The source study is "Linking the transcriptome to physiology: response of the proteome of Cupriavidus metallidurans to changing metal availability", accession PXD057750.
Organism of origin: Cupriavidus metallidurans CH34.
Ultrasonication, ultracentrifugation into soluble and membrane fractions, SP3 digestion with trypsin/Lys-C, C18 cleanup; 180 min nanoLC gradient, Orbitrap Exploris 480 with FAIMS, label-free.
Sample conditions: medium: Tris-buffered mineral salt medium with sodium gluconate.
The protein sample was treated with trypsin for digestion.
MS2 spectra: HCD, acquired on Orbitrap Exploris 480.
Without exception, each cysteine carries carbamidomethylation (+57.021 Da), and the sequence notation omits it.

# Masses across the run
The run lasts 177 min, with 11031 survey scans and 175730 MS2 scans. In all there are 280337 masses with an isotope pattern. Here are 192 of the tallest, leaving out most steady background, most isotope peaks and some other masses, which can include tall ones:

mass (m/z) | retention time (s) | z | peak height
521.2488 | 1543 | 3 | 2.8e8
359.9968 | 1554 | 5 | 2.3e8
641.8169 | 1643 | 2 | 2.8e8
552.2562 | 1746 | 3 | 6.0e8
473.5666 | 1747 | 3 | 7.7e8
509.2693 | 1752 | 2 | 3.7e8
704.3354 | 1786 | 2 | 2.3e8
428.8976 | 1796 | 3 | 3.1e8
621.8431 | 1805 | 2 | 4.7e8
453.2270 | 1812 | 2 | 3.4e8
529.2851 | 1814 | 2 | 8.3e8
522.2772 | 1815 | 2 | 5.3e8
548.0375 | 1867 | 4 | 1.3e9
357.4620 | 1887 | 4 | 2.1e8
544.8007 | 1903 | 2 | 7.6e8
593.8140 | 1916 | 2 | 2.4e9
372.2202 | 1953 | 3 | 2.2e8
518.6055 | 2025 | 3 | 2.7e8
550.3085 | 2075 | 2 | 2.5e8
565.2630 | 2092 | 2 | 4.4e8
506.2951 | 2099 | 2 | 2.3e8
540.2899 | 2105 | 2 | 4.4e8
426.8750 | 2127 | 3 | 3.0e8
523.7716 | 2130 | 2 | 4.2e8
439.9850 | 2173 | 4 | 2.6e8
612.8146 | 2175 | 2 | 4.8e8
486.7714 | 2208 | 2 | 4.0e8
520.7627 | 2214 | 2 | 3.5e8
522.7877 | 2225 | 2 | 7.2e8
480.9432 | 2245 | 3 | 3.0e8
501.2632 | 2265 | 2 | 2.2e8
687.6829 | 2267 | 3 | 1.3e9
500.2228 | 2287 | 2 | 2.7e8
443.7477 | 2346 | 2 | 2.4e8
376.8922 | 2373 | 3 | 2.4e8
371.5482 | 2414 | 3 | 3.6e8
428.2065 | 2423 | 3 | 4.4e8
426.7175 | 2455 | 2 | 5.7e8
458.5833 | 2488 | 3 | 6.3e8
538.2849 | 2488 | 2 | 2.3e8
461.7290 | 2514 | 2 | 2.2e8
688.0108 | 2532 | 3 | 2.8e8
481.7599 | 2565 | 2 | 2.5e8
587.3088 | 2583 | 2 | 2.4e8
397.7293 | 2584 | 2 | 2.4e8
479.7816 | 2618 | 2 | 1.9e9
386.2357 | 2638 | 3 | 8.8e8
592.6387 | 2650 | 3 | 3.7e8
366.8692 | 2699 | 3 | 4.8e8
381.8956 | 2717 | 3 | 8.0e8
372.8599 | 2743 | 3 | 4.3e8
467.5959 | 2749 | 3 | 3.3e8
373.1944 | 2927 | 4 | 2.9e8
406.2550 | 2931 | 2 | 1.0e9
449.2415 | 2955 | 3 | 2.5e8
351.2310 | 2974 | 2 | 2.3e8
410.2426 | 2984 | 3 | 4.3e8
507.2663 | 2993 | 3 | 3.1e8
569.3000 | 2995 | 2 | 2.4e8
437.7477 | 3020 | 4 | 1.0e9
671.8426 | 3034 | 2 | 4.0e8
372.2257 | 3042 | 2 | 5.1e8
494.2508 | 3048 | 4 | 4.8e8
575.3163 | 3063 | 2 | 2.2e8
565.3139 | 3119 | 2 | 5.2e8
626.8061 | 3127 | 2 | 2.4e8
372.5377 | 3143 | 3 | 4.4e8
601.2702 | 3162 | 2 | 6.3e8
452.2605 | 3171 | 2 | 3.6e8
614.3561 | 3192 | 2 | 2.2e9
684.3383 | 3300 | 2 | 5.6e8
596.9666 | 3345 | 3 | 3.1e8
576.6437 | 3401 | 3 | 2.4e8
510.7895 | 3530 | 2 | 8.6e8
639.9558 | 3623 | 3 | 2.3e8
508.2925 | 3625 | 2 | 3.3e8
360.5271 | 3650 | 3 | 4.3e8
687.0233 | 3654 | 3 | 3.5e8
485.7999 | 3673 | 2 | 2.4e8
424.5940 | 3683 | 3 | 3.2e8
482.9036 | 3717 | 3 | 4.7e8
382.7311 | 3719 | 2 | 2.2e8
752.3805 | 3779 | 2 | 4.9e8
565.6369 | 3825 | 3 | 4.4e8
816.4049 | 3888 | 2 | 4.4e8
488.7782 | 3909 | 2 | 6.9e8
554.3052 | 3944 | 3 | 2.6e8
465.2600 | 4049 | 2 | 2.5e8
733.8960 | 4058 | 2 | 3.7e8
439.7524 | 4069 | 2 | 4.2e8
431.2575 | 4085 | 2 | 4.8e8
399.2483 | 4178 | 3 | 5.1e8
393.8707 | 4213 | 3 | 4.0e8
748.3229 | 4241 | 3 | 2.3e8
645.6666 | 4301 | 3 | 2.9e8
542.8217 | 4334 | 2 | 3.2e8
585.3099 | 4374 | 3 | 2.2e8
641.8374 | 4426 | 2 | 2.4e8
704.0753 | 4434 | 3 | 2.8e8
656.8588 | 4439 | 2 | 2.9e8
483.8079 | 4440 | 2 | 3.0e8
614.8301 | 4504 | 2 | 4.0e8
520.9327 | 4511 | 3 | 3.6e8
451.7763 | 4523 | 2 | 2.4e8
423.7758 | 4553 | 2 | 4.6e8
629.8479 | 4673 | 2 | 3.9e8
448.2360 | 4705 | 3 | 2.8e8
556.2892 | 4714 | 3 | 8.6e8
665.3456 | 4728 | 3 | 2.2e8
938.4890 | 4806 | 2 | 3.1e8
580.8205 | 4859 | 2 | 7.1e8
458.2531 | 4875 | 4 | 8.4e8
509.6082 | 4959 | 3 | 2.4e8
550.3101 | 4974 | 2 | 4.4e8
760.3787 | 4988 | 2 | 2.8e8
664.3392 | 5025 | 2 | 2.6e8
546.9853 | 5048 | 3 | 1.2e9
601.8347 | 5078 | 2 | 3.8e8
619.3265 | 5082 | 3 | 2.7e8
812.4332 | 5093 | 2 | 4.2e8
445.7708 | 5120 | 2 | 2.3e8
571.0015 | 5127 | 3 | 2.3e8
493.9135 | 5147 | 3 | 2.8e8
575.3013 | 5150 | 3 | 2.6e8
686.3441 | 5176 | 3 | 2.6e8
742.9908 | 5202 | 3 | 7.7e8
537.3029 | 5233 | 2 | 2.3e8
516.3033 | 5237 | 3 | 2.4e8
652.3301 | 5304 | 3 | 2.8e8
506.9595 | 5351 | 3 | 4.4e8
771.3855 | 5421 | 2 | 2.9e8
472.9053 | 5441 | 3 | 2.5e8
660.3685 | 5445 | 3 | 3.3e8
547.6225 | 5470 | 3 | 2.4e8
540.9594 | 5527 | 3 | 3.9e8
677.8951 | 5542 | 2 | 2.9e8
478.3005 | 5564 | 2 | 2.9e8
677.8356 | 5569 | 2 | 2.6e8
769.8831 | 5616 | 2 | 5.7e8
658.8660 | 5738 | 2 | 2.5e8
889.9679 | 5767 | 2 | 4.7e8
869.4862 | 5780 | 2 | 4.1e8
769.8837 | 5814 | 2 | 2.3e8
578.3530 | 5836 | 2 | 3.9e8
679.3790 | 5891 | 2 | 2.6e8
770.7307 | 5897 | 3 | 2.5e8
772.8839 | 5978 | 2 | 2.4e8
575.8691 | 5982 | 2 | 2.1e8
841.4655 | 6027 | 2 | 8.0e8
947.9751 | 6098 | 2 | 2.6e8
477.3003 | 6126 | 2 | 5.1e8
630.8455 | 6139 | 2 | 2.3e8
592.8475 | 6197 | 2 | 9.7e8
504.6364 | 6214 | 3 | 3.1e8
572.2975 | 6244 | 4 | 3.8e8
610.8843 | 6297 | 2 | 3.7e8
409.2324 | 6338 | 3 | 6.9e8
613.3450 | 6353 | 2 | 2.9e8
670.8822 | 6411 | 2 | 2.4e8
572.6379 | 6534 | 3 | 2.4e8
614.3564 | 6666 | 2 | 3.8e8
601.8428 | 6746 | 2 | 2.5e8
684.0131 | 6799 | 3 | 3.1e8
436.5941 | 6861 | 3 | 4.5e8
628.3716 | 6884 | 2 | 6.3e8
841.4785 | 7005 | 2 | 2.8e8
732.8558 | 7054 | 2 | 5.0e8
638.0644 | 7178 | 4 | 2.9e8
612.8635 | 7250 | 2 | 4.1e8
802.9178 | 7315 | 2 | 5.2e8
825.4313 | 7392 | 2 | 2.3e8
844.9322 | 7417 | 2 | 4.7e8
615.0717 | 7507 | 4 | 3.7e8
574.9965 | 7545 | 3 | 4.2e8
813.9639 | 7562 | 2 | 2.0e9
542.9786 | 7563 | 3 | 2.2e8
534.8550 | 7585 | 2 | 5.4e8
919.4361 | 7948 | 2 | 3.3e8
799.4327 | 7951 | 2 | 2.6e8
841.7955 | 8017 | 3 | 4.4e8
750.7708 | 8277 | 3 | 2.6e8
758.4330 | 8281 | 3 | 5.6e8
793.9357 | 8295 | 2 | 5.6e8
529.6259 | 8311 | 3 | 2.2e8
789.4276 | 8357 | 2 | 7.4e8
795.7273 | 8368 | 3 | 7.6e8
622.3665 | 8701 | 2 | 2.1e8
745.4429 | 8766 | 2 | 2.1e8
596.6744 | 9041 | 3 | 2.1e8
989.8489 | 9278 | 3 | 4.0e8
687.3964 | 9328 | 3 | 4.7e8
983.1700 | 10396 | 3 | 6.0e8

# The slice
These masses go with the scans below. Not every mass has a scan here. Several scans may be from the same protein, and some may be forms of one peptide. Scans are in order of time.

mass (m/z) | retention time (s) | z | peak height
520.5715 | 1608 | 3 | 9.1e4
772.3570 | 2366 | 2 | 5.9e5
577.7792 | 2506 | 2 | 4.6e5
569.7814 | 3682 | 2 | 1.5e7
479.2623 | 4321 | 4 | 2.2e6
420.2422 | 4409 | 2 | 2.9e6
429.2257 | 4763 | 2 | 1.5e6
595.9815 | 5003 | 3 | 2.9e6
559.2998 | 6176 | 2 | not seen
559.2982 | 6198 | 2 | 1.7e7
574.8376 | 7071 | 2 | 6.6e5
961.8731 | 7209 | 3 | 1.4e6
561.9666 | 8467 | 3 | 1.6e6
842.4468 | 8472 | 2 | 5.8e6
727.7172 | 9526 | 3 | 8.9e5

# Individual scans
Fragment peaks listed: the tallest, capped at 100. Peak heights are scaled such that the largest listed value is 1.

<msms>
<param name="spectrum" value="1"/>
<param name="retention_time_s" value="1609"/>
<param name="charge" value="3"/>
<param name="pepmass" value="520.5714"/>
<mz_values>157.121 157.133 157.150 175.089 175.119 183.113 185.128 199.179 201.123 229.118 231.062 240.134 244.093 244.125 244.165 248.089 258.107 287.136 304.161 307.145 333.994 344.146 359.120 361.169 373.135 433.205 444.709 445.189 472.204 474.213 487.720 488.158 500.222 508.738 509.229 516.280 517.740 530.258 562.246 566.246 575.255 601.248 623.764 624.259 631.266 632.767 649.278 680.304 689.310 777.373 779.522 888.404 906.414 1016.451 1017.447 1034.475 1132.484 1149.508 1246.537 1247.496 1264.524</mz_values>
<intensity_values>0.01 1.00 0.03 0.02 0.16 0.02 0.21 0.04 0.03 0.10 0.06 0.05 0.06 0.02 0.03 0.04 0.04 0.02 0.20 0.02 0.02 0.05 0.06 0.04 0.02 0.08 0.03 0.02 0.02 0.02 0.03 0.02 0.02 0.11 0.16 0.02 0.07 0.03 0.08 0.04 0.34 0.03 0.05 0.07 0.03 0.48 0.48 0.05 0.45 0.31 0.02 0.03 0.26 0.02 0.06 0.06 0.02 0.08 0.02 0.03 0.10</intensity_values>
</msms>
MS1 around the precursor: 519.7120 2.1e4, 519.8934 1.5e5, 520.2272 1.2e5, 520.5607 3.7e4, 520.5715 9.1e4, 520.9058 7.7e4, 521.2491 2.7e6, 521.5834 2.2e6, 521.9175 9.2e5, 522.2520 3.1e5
Annotated peaks: 175.119: y1 +R, 304.161: y2 +E, 433.205: y3 +E, 530.258: y4 +P, 185.128: b2 +LA, 287.136: y2-17, 566.246: y9-18^2+, 157.133: a2
Peptide candidates:
  LAPETEQM(ox)NPEER (99%)
Further peaks fit a co-eluting peptide: AIIDDQEKSEEER, 3+, precursor 521.25. Ions: 562.246: y4, 649.278: y5, 777.373: y6, 906.414: y7, 1034.475: y8, 1149.508: y9, 1264.524: y10

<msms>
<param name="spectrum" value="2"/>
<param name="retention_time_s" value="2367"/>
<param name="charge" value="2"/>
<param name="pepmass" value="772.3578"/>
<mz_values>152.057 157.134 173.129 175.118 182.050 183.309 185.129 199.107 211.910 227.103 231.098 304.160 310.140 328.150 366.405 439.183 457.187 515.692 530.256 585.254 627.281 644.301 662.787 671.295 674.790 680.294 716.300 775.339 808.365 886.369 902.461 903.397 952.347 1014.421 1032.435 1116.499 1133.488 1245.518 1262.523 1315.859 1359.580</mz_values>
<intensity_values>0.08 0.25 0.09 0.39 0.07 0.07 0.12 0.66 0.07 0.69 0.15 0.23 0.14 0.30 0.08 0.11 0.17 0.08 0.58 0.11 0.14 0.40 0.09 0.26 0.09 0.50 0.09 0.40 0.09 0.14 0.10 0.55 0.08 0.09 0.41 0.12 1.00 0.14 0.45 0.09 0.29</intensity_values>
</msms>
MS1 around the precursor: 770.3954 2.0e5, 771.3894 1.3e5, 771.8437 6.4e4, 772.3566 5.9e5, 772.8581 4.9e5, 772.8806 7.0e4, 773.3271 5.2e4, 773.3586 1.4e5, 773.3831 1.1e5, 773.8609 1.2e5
Against scan 1, the neutral mass is about 15.99 Da lighter. The peaks in common include scan 1's b2, y1, y2 and y4.
Annotated peaks: 175.118: y1 +R, 304.160: y2 +E, 530.256: y4 +PE, 644.301: y5 +N, 775.339: y6 +M, 903.397: y7 +Q, 1032.435: y8 +E, 1133.488: y9 +T, 1262.523: y10 +E, 1359.580: y11 +P, 680.294: y11^2+, 185.129: b2 +LA, 886.369: y7-17, 1014.421: y8-18, 671.295: y11-18^2+, 157.134: a2, 199.107: internal PE-28, 227.103: internal PE, 231.098: internal ET, 310.140: internal PET-18, 328.150: internal PET, 585.254: internal PETEQ
Peptide candidates:
  LAPETEQMNPEER (99%)

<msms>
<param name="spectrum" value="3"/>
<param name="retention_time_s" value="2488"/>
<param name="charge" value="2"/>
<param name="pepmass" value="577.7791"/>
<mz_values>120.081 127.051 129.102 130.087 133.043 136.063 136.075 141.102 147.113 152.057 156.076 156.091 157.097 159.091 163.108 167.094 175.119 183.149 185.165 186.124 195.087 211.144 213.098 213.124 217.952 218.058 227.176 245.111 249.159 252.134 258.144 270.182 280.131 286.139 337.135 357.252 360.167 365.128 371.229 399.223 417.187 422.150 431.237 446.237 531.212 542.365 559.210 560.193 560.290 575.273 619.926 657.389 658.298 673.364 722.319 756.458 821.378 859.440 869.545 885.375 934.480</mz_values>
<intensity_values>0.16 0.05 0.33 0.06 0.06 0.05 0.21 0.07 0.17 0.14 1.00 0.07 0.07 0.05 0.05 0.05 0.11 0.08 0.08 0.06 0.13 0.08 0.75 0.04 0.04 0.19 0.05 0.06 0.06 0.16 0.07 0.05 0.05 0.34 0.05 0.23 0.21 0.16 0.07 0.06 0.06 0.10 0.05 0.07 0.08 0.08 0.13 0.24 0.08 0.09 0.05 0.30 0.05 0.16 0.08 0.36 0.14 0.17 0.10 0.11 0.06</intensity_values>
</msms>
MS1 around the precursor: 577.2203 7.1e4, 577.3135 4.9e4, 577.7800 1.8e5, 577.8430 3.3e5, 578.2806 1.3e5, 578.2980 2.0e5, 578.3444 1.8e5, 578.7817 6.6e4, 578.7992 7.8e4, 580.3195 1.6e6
Annotated peaks: 175.119: y1 +R, 446.237: y4 +GVD, 575.273: y5 +E, 722.319: y6 +M(ox), 885.375: y7 +Y, 157.097: b2 +GV, 270.182: b3 +L, 821.378: y7-64, 129.102: a2, 136.075: imm Y
Peptide candidates:
  GVLYM(ox)EGVDR (90%)

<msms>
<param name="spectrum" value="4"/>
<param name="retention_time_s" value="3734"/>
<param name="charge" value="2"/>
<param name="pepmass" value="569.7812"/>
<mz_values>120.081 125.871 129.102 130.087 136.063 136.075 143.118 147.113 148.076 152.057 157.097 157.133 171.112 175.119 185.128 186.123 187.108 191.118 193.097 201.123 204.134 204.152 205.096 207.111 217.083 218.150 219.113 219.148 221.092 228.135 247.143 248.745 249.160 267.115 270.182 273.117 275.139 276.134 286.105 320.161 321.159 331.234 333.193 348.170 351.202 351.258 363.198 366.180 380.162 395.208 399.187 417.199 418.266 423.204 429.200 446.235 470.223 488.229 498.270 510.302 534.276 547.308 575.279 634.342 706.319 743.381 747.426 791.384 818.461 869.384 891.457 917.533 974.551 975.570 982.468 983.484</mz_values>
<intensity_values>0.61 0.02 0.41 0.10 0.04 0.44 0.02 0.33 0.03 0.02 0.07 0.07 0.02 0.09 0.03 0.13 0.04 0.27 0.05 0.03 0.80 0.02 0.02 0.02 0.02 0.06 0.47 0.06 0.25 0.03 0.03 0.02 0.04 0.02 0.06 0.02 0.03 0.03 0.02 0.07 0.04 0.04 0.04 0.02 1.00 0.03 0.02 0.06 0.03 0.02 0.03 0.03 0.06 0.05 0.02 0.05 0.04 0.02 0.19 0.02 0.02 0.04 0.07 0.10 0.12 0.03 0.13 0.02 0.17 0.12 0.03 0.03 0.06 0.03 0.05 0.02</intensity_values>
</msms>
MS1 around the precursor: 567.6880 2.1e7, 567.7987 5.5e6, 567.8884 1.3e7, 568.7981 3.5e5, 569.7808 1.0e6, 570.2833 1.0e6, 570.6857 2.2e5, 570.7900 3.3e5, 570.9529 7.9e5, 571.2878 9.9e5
Compared with scan 3, the neutral mass is about 16.00 Da lighter. The peaks in common include scan 3's b2, b3, y1, y4 and y5. Moved by the same mass: that scan's y6 to 706.319, y7 to 869.384.
Annotated peaks: 175.119: y1 +R, 446.235: y4 +GVD, 575.279: y5 +E, 706.319: y6 +M, 869.384: y7 +Y, 982.468: y8 +L, 157.097: b2 +GV, 270.182: b3 +L, 273.117: y2-17, 129.102: a2, 136.075: imm Y
Peptide candidates:
  GVLYMEGVDR (99%)
Further peaks fit a co-eluting peptide: YGVALSESIAK, 2+, precursor 569.31. Ions: 147.113: y1, 218.150: y2, 221.092: b2, 320.161: b3, 331.234: y3, 418.266: y4, 547.308: y5, 634.342: y6, 747.426: y7, 818.461: y8, 917.533: y9, 974.551: y10

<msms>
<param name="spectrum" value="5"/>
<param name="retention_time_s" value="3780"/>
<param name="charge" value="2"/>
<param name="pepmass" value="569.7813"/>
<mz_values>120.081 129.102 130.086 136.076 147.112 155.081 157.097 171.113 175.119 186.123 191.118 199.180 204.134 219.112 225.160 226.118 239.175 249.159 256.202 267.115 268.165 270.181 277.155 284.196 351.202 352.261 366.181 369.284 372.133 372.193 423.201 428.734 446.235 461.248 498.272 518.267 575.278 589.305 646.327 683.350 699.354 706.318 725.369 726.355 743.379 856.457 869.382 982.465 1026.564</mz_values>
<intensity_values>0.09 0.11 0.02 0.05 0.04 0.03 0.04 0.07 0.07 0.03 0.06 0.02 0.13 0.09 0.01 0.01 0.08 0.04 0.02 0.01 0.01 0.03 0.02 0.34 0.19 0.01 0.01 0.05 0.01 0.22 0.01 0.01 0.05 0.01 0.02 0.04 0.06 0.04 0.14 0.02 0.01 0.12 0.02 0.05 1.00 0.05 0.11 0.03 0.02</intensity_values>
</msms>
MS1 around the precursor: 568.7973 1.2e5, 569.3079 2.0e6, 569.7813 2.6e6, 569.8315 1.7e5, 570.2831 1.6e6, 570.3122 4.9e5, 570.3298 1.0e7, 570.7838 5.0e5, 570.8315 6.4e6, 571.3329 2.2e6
Same precursor as scan 4. The peaks in common include that scan's b2, b3, y1, y4, y5, y6, y7 and y8.
Annotated peaks: 175.119: y1 +R, 446.235: y4 +GVD, 575.278: y5 +E, 706.318: y6 +M, 869.382: y7 +Y, 982.465: y8 +L, 157.097: b2 +GV, 270.181: b3 +L, 129.102: a2, 136.076: imm Y
Peptide candidates:
  GVLYMEGVDR (99%)

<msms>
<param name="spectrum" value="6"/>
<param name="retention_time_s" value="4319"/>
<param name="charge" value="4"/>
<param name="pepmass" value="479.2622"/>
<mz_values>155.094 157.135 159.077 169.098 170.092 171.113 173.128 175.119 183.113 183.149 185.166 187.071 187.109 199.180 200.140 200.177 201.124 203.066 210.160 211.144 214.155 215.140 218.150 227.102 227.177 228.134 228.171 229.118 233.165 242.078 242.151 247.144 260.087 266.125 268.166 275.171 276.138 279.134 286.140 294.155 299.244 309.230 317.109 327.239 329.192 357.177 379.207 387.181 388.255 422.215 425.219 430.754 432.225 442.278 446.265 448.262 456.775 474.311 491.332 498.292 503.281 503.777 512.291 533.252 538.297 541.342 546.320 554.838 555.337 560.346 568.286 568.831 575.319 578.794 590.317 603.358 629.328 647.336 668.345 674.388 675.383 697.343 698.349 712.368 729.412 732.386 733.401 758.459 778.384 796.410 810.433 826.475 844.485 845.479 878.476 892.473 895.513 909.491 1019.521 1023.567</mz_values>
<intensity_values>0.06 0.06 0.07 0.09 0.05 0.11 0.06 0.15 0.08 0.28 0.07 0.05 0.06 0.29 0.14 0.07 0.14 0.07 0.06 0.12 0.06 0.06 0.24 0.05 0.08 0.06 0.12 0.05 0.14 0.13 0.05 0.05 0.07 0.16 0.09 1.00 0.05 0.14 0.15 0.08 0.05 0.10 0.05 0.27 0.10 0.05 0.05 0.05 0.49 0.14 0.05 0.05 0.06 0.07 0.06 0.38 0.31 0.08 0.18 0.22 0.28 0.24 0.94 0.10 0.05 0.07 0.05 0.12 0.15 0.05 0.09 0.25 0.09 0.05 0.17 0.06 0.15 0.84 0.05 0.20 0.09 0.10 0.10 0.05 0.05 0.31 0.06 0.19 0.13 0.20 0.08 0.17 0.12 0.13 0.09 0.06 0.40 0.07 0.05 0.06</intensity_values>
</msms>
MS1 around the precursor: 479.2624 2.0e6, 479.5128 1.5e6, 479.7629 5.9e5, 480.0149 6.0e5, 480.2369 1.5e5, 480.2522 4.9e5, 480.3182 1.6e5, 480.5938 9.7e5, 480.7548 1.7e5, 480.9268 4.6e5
Annotated peaks: 218.150: y2 +AK, 275.171: y3 +G, 388.255: y4 +I, 503.281: y5 +D, 590.317: y6 +S, 647.336: y7 +G, 778.384: y8 +M, 1019.521: y10 +QL, 578.794: y11^2+ +H, 228.171: b2 +KV, 327.239: b3 +V, 474.311: b4 +F, 758.459: b7 +QGV, 895.513: b8 +H, 448.262: b8^2+, 1023.567: b9 +Q, 512.291: b9^2+, 568.831: b10^2+ +L, 200.140: y2-18, 201.124: y2-17, 629.328: y7-18, 210.160: b2-18, 211.144: b2-17, 309.230: b3-18, 503.777: b9-17^2+, 200.177: a2, 299.244: a3, 171.113: internal IG, 203.066: internal SD, 214.155: internal QL-28, 229.118: internal DI, 242.078: internal GSD-18, 242.151: internal QL, 247.144: internal VF, 260.087: internal GSD, 266.125: internal HQ, 286.140: internal DIG, 294.155: internal GVH, 357.177: internal DIGA, 379.207: internal HQL, 422.215: internal QGVH, 432.225: internal VFQG
Peptide candidates:
  KVVFQGVHQLMGSDIGAK (99%)

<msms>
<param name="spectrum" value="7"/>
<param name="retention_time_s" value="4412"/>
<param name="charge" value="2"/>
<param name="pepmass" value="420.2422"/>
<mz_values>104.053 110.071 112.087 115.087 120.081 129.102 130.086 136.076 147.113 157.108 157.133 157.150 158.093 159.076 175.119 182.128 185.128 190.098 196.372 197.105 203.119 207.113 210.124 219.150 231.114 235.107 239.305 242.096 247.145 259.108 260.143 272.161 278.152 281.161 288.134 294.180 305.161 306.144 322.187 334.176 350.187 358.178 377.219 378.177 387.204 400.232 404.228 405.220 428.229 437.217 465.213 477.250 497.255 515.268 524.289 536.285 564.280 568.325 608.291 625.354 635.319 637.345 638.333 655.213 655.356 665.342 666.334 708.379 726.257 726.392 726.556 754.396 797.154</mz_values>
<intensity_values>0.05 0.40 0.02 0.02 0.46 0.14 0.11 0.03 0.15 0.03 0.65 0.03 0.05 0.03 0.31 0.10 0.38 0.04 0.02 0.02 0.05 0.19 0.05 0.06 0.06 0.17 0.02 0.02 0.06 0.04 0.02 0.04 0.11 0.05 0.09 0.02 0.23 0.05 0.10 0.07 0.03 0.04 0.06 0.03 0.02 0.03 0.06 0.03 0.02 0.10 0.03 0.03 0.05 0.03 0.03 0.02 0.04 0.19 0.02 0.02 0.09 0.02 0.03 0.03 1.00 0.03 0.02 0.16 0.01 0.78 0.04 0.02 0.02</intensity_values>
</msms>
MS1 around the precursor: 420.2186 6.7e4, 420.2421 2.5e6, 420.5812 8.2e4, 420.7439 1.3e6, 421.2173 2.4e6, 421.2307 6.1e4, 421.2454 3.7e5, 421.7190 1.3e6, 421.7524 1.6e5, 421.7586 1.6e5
Annotated peaks: 175.119: y1 +R, 322.187: y2 +F, 568.325: y4 +FV, 655.356: y5 +S, 726.392: y6 +A, 185.128: b2 +IA, 272.161: b3 +S, 157.108: y1-18, 158.093: y1-17, 305.161: y2-17, 404.228: y3-17, 637.345: y5-18, 638.333: y5-17, 708.379: y6-18, 157.133: a2, 159.076: internal AS, 207.113: internal SF-28, 219.150: internal FV-28, 235.107: internal SF, 247.145: internal FV, 288.134: internal ASF-18, 306.144: internal ASF, 334.176: internal SFV, 112.087: imm R-17, 120.081: imm F
Peptide candidates:
  IASFVFR (95%)

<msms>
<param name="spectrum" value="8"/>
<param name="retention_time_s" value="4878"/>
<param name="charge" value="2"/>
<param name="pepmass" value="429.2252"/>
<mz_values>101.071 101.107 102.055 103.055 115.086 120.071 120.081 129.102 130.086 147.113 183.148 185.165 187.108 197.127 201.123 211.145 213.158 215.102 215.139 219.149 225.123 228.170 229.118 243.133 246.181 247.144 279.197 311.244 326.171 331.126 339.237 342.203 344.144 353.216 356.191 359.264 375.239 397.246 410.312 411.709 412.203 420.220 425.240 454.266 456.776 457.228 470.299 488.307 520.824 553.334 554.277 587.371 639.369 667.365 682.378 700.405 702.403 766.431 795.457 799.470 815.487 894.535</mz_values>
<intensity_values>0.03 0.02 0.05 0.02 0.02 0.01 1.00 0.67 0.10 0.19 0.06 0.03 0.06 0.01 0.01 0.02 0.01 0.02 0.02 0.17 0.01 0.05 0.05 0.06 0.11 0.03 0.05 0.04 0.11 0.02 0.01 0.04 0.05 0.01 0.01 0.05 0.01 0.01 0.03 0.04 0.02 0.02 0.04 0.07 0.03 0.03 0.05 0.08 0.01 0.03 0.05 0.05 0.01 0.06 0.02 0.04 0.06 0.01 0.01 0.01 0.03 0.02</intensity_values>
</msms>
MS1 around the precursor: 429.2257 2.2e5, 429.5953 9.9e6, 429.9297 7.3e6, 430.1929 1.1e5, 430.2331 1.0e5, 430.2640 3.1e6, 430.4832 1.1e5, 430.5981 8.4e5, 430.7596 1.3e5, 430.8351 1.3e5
Annotated peaks: nothing assigned
Peptide candidates: no peptide assigned
Several fragments fit a peptide of similar m/z: FVKPLDVELVK, 3+, precursor 429.60. Ions: 147.113: y1, 246.181: y2, 247.144: b2, 359.264: y3, 375.239: b3, 488.307: y4, 700.405: b6, 702.403: y6, 799.470: b7, 815.487: y7

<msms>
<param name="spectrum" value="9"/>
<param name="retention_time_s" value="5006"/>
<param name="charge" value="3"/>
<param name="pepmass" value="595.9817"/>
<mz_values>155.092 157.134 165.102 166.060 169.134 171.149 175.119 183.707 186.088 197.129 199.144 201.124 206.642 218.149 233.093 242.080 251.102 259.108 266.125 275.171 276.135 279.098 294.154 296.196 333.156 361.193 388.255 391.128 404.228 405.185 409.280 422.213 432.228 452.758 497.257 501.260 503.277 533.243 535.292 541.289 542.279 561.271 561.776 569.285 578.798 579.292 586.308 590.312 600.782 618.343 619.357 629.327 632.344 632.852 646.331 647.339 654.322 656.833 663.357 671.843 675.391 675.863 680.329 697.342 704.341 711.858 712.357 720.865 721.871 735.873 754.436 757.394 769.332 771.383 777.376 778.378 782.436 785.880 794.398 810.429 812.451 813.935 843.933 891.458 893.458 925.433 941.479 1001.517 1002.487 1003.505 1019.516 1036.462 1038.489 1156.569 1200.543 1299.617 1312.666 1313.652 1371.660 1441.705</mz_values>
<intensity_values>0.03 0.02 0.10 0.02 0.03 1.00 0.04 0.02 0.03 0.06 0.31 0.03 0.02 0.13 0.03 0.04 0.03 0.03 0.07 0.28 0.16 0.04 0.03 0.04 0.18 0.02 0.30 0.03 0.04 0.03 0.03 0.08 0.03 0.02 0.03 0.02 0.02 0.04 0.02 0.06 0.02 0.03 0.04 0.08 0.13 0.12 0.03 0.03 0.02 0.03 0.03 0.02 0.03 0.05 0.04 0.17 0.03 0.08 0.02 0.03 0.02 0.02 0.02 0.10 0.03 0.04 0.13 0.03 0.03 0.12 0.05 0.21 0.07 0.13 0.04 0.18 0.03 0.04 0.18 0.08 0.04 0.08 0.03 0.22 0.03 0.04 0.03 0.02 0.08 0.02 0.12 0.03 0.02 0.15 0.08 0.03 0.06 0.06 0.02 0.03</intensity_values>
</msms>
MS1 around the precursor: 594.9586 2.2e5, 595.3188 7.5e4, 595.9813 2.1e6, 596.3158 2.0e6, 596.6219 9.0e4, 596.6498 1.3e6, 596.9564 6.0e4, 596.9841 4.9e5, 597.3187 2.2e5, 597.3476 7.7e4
Relative to scan 6, the neutral mass is about 128.10 Da lighter. Shared peaks include that scan's y3, y4, y5, y6, y7, y8, y10 and y11^2+. Shifted by that mass: scan 6's b3 to 199.144 (b2 here).
Annotated peaks: 218.149: y2 +AK, 275.171: y3 +G, 388.255: y4 +I, 503.277: y5 +D, 590.312: y6 +S, 647.339: y7 +G, 778.378: y8 +M, 891.458: y9 +L, 1019.516: y10 +Q, 1156.569: y11 +H, 578.798: y11^2+, 1312.666: y13 +GV, 656.833: y13^2+, 720.865: y14^2+ +Q, 794.398: y15^2+ +F, 843.933: y16^2+ +V, 199.144: b2 +VV, 201.124: y2-17, 629.327: y7-18, 1001.517: y10-18, 1002.487: y10-17, 501.260: y10-18^2+, 711.858: y14-18^2+, 712.357: y14-17^2+, 785.880: y15-17^2+, 171.149: a2, 186.088: internal QG, 266.125: internal HQ, 276.135: internal FQ, 294.154: internal GVH, 333.156: internal FQG, 391.128: internal MGSD, 422.213: internal QGVH
Peptide candidates:
  VVFQGVHQLMGSDIGAK (99%)

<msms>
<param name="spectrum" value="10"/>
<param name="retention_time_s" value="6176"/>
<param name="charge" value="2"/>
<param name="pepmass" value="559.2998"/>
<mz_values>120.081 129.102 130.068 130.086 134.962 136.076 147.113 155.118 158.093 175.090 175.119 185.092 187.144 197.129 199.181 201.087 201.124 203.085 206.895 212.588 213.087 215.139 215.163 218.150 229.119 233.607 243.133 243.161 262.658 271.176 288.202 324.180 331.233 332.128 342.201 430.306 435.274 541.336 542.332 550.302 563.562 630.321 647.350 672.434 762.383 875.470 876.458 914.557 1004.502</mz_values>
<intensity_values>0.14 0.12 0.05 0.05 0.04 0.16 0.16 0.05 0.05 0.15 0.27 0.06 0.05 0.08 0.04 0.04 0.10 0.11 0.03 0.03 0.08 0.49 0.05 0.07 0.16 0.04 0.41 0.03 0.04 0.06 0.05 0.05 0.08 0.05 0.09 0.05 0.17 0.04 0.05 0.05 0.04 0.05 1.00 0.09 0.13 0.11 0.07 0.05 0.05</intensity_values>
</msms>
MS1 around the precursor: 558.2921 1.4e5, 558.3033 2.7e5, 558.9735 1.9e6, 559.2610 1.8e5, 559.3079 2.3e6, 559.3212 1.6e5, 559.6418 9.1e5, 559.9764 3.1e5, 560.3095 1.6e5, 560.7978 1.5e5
Annotated peaks: 175.119: y1 +R, 288.202: y2 +L, 435.274: y3 +F, 550.302: y4 +D, 647.350: y5 +P, 324.180: y5^2+, 762.383: y6 +D, 875.470: y7 +I, 1004.502: y8 +E, 243.133: b2 +LE, 158.093: y1-17, 271.176: y2-17, 630.321: y5-17, 215.139: a2, 185.092: internal DP-28, 201.124: internal ID-28, 213.087: internal DP, 229.119: internal ID, 120.081: imm F
Peptide candidates:
  LEIDPDFLR (99%)

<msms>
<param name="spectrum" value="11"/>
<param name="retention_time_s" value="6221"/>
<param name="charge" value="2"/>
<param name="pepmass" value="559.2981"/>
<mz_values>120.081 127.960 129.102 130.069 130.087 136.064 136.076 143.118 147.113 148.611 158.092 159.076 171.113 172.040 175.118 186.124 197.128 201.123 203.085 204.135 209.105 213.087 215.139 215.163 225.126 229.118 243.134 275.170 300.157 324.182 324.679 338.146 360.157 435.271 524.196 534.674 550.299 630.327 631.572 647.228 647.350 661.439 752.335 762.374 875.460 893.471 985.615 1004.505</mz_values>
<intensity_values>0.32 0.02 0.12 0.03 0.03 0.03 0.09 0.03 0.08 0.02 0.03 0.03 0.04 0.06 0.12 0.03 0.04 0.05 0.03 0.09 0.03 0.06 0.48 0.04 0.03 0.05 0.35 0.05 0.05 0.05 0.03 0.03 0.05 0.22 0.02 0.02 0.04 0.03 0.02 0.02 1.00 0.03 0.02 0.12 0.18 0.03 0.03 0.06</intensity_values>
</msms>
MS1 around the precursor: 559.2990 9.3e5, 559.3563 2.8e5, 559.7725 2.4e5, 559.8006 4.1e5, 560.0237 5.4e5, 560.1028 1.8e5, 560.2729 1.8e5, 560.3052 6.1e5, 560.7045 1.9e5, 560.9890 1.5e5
Same precursor as scan 10. The peaks in common include scan 10's y1, y3, y4, y5, y5^2+, y6, y7 and y8.
Annotated peaks: 175.118: y1 +R, 435.271: y3 +FL, 550.299: y4 +D, 647.350: y5 +P, 324.182: y5^2+, 762.374: y6 +D, 875.460: y7 +I, 1004.505: y8 +E, 243.134: b2 +LE, 158.092: y1-17, 630.327: y5-17, 225.126: b2-18, 215.139: a2, 201.123: internal ID-28, 213.087: internal DP, 229.118: internal ID, 360.157: internal PDF, 120.081: imm F
Peptide candidates:
  LEIDPDFLR (99%)

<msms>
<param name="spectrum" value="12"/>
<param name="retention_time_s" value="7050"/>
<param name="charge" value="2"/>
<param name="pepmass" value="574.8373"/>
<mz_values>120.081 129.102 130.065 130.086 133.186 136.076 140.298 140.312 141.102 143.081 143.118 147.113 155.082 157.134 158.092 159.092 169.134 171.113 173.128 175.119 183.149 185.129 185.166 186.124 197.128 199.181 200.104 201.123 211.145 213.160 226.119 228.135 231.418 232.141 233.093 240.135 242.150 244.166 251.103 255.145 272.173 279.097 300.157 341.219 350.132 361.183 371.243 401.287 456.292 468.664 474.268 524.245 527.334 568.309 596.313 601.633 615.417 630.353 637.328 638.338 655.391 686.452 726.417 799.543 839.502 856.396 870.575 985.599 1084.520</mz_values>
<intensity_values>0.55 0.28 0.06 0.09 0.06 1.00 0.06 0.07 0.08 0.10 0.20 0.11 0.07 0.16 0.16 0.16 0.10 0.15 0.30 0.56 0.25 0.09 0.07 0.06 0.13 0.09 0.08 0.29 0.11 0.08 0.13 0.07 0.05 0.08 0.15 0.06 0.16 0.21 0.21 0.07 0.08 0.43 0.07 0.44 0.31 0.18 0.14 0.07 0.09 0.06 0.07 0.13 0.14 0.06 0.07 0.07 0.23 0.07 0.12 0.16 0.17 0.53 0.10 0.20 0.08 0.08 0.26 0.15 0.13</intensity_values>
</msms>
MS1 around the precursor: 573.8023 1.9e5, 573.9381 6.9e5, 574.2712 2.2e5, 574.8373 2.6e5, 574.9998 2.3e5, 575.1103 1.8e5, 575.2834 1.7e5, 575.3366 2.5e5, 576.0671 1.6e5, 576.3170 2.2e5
Annotated peaks: 175.119: y1 +R, 401.287: y3 +LI, 615.417: y5 +TL, 686.452: y6 +A, 799.543: y7 +L, 870.575: y8 +A, 985.599: y9 +D, 279.097: b2 +YD, 350.132: b3 +A, 158.092: y1-17, 251.103: a2, 300.157: internal DAL, 136.076: imm Y
Peptide candidates:
  YDALATLLIR (99%)
Further peaks fit a co-eluting peptide: AVAFM(ox)MDDALLYGER, 3+, precursor 573.27. Ions: 171.113: b2, 242.150: b3, 361.183: y3, 524.245: y4, 637.328: y5

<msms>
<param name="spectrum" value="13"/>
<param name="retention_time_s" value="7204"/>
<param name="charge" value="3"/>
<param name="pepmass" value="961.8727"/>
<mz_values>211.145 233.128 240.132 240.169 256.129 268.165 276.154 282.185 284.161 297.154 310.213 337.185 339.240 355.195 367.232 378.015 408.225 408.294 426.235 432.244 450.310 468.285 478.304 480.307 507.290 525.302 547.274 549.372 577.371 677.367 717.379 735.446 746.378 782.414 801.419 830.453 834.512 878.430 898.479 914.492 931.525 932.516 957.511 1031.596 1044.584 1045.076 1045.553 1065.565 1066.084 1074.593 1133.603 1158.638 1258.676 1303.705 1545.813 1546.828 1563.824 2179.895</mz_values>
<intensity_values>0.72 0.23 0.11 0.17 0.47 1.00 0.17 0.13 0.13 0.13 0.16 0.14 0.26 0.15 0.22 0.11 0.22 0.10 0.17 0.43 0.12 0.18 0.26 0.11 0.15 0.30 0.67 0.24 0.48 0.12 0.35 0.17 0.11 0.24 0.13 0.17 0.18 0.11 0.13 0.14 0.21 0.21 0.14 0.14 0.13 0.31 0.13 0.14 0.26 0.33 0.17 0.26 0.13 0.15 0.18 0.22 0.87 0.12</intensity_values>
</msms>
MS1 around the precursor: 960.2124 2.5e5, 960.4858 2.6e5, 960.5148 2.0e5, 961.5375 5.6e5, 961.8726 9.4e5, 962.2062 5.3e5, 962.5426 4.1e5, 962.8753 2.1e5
Annotated peaks: nothing assigned
Peptide candidates: unassigned

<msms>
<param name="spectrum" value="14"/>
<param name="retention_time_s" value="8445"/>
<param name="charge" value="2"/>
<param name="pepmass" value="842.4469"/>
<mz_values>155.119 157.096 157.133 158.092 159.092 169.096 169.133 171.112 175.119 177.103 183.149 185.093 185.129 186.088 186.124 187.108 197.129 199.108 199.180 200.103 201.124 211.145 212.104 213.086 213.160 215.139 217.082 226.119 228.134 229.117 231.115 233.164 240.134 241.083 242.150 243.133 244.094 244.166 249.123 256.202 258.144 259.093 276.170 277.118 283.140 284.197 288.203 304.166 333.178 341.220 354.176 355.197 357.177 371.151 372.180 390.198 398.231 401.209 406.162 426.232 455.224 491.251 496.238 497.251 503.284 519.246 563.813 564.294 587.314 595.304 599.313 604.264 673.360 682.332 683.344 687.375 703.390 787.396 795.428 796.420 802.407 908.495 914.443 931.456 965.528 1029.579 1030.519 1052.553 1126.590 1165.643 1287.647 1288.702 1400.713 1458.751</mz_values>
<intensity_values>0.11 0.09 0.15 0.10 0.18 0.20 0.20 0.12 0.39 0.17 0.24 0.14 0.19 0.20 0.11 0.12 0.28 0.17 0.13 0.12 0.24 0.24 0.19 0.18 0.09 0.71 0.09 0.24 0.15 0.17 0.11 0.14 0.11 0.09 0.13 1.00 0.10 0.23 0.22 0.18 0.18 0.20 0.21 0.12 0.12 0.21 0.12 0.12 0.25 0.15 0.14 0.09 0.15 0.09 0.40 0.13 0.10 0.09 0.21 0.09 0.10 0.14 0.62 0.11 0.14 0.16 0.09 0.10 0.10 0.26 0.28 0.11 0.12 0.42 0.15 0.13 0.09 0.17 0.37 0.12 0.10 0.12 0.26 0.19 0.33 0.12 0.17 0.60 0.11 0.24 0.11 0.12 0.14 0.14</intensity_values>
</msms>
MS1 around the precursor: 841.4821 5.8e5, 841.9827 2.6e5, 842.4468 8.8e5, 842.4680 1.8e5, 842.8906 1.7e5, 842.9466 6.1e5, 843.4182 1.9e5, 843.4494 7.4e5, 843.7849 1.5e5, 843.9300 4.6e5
Annotated peaks: 333.178: y3 +GEK, 496.238: y4 +Y, 595.304: y5 +V, 682.332: y6 +S, 795.428: y7 +L, 908.495: y8 +I, 965.528: y9 +G, 1052.553: y10 +S, 1165.643: y11 +L, 243.133: b2 +LE, 372.180: b3 +E, 519.246: b4 +F, 258.144: y2-18, 215.139: a2, 491.251: a4, 284.197: internal GIL, 390.198: internal EFL, 406.162: internal EEF
Peptide candidates:
  LEEFLSGILSVYGEK (99%)

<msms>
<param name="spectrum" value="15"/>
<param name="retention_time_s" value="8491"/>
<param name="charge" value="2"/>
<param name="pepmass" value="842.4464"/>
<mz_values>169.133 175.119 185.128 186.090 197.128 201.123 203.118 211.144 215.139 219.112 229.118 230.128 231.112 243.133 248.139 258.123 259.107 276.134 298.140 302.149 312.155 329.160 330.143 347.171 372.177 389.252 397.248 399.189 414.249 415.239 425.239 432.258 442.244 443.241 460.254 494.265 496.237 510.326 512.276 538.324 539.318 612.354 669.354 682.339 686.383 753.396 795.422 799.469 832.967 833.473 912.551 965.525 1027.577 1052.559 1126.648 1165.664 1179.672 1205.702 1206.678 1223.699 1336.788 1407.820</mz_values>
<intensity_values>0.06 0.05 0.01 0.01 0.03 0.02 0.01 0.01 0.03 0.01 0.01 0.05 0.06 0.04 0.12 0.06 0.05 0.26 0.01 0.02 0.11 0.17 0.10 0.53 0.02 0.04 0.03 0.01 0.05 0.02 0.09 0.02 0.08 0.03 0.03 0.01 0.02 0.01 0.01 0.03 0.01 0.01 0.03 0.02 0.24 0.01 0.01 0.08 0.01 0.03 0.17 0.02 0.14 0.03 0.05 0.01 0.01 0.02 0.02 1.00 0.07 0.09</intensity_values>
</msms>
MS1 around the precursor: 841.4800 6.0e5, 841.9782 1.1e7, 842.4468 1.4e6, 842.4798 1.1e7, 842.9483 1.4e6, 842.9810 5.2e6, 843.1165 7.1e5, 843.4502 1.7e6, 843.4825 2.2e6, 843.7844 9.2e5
Same precursor as scan 14. Shared peaks include that scan's b2, b3, y4, y6, y7, y9 and y10.
Annotated peaks: 496.237: y4, 682.339: y6 +SV, 795.422: y7 +L, 965.525: y9 +GI, 1052.559: y10 +S, 243.133: b2 +LE, 372.177: b3 +E, 215.139: a2
Peptide candidates:
  LEEFLSGILSVYGEK (90%)
Further peaks fit a co-eluting peptide: QFALPVDIIPAETIR, 2+, precursor 841.98. Ions: 175.119: y1, 276.134: b2, 347.171: b3, 389.252: y3, 460.254: b4, 686.383: y6, 799.469: y7, 912.551: y8, 1027.577: y9, 1126.648: y10, 1165.664: b11, 1223.699: y11, 1336.788: y12, 1407.820: y13

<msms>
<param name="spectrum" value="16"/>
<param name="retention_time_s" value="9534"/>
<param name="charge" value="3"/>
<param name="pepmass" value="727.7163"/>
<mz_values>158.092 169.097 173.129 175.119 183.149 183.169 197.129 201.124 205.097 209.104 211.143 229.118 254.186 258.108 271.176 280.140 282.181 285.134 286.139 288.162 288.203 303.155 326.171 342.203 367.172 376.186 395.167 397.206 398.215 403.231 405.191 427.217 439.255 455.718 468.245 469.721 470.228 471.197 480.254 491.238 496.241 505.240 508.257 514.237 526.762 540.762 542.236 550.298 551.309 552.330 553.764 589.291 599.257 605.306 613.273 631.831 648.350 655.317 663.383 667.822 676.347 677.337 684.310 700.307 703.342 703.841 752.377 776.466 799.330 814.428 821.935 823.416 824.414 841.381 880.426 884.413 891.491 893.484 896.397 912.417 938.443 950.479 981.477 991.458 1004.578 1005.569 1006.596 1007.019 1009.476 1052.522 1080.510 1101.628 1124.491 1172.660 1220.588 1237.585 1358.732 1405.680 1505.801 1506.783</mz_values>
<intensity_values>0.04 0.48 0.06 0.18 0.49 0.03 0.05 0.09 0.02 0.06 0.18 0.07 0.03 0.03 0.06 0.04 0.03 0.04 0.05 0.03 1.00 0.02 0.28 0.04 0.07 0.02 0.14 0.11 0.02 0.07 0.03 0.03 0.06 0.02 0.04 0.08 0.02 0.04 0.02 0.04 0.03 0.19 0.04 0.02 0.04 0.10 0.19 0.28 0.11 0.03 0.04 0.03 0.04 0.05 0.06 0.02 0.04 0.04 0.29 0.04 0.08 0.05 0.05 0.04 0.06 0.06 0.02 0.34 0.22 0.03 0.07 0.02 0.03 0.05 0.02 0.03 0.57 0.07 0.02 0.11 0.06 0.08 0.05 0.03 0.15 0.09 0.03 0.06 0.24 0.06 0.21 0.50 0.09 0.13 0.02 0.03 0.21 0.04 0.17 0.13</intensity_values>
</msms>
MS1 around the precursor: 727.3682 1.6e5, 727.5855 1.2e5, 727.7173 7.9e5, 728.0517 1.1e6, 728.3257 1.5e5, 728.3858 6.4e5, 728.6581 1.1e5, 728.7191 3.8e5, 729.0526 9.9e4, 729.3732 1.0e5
Annotated peaks: 175.119: y1 +R, 288.203: y2 +L, 403.231: y3 +D, 550.298: y4 +F, 663.383: y5 +I, 776.466: y6 +L, 891.491: y7 +D, 1004.578: y8 +I, 1101.628: y9 +P, 1172.660: y10 +A, 1358.732: y12 +GE, 1505.801: y13 +F, 821.935: y14^2+ +H, 950.479: y17^2+ +N(deam)AA, 1007.019: y18^2+ +I, 169.097: b2 +AP, 282.181: b3 +I, 397.206: b4 +N(deam), 468.245: b5 +A, 676.347: b7 +AH, 823.416: b8 +F, 880.426: b9 +G, 1009.476: b10 +E, 505.240: b10^2+, 1080.510: b11 +A, 540.762: b11^2+, 589.291: b12^2+ +P, 1405.680: b14 +ID, 703.342: b14^2+, 158.092: y1-17, 271.176: y2-17, 991.458: b10-18, 496.241: b10-18^2+, 254.186: a3, 648.350: a7, 981.477: a10, 1052.522: a11, 183.149: internal PI-28, 201.124: internal IN(deam)-28, 205.097: internal FG, 209.104: internal AH, 211.143: internal PI, 229.118: internal IN(deam), 258.108: internal N(deam)AA, 280.140: internal AAH, 285.134: internal HF, 326.171: internal PIN(deam), 342.203: internal IDL, 376.186: internal IFD, 395.167: internal N(deam)AAH, 439.255: internal PIDL, 471.197: internal HFGE, 605.306: internal PIN(deam)AAH, 703.841: b14^2+ isotope
Peptide candidates:
  APIN(deam)AAHFGEAPIDLIFDLR (99%)

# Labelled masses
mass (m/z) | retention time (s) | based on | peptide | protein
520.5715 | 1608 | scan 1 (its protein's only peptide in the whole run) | LAPETEQM(ox)NPEER | coq7 (rests on one peptide)
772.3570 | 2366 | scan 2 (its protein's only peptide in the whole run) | LAPETEQMNPEER | coq7 (rests on one peptide)
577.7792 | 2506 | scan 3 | GVLYM(ox)EGVDR | yjiA
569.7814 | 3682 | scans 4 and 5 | GVLYMEGVDR | yjiA
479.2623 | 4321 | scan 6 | KVVFQGVHQLMGSDIGAK | yjiA
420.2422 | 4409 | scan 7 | IASFVFR | yjiA
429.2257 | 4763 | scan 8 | not assigned | -
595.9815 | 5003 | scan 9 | VVFQGVHQLMGSDIGAK | yjiA
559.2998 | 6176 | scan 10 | LEIDPDFLR | yjiA
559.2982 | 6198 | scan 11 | LEIDPDFLR | yjiA
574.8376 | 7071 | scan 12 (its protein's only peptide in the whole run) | YDALATLLIR | YigZ family protein (Q1LGN1) (rests on one peptide)
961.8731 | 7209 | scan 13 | not assigned | -
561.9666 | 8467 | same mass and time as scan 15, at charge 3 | LEEFLSGILSVYGEK | yjiA
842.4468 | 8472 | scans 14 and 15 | LEEFLSGILSVYGEK | yjiA
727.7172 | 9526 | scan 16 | APIN(deam)AAHFGEAPIDLIFDLR | yjiA

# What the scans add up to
- Scans 3, 4, 5, 6, 7, 9, 10, 11, 14, 15 and 16: 7 peptides of Cobalamin synthesis protein, P47K (Putative GTPase) (yjiA, Q1LS63). These scans cover residues 184-203, 211-219, 269-275, 285-299 and 305-332 of its 363 residues.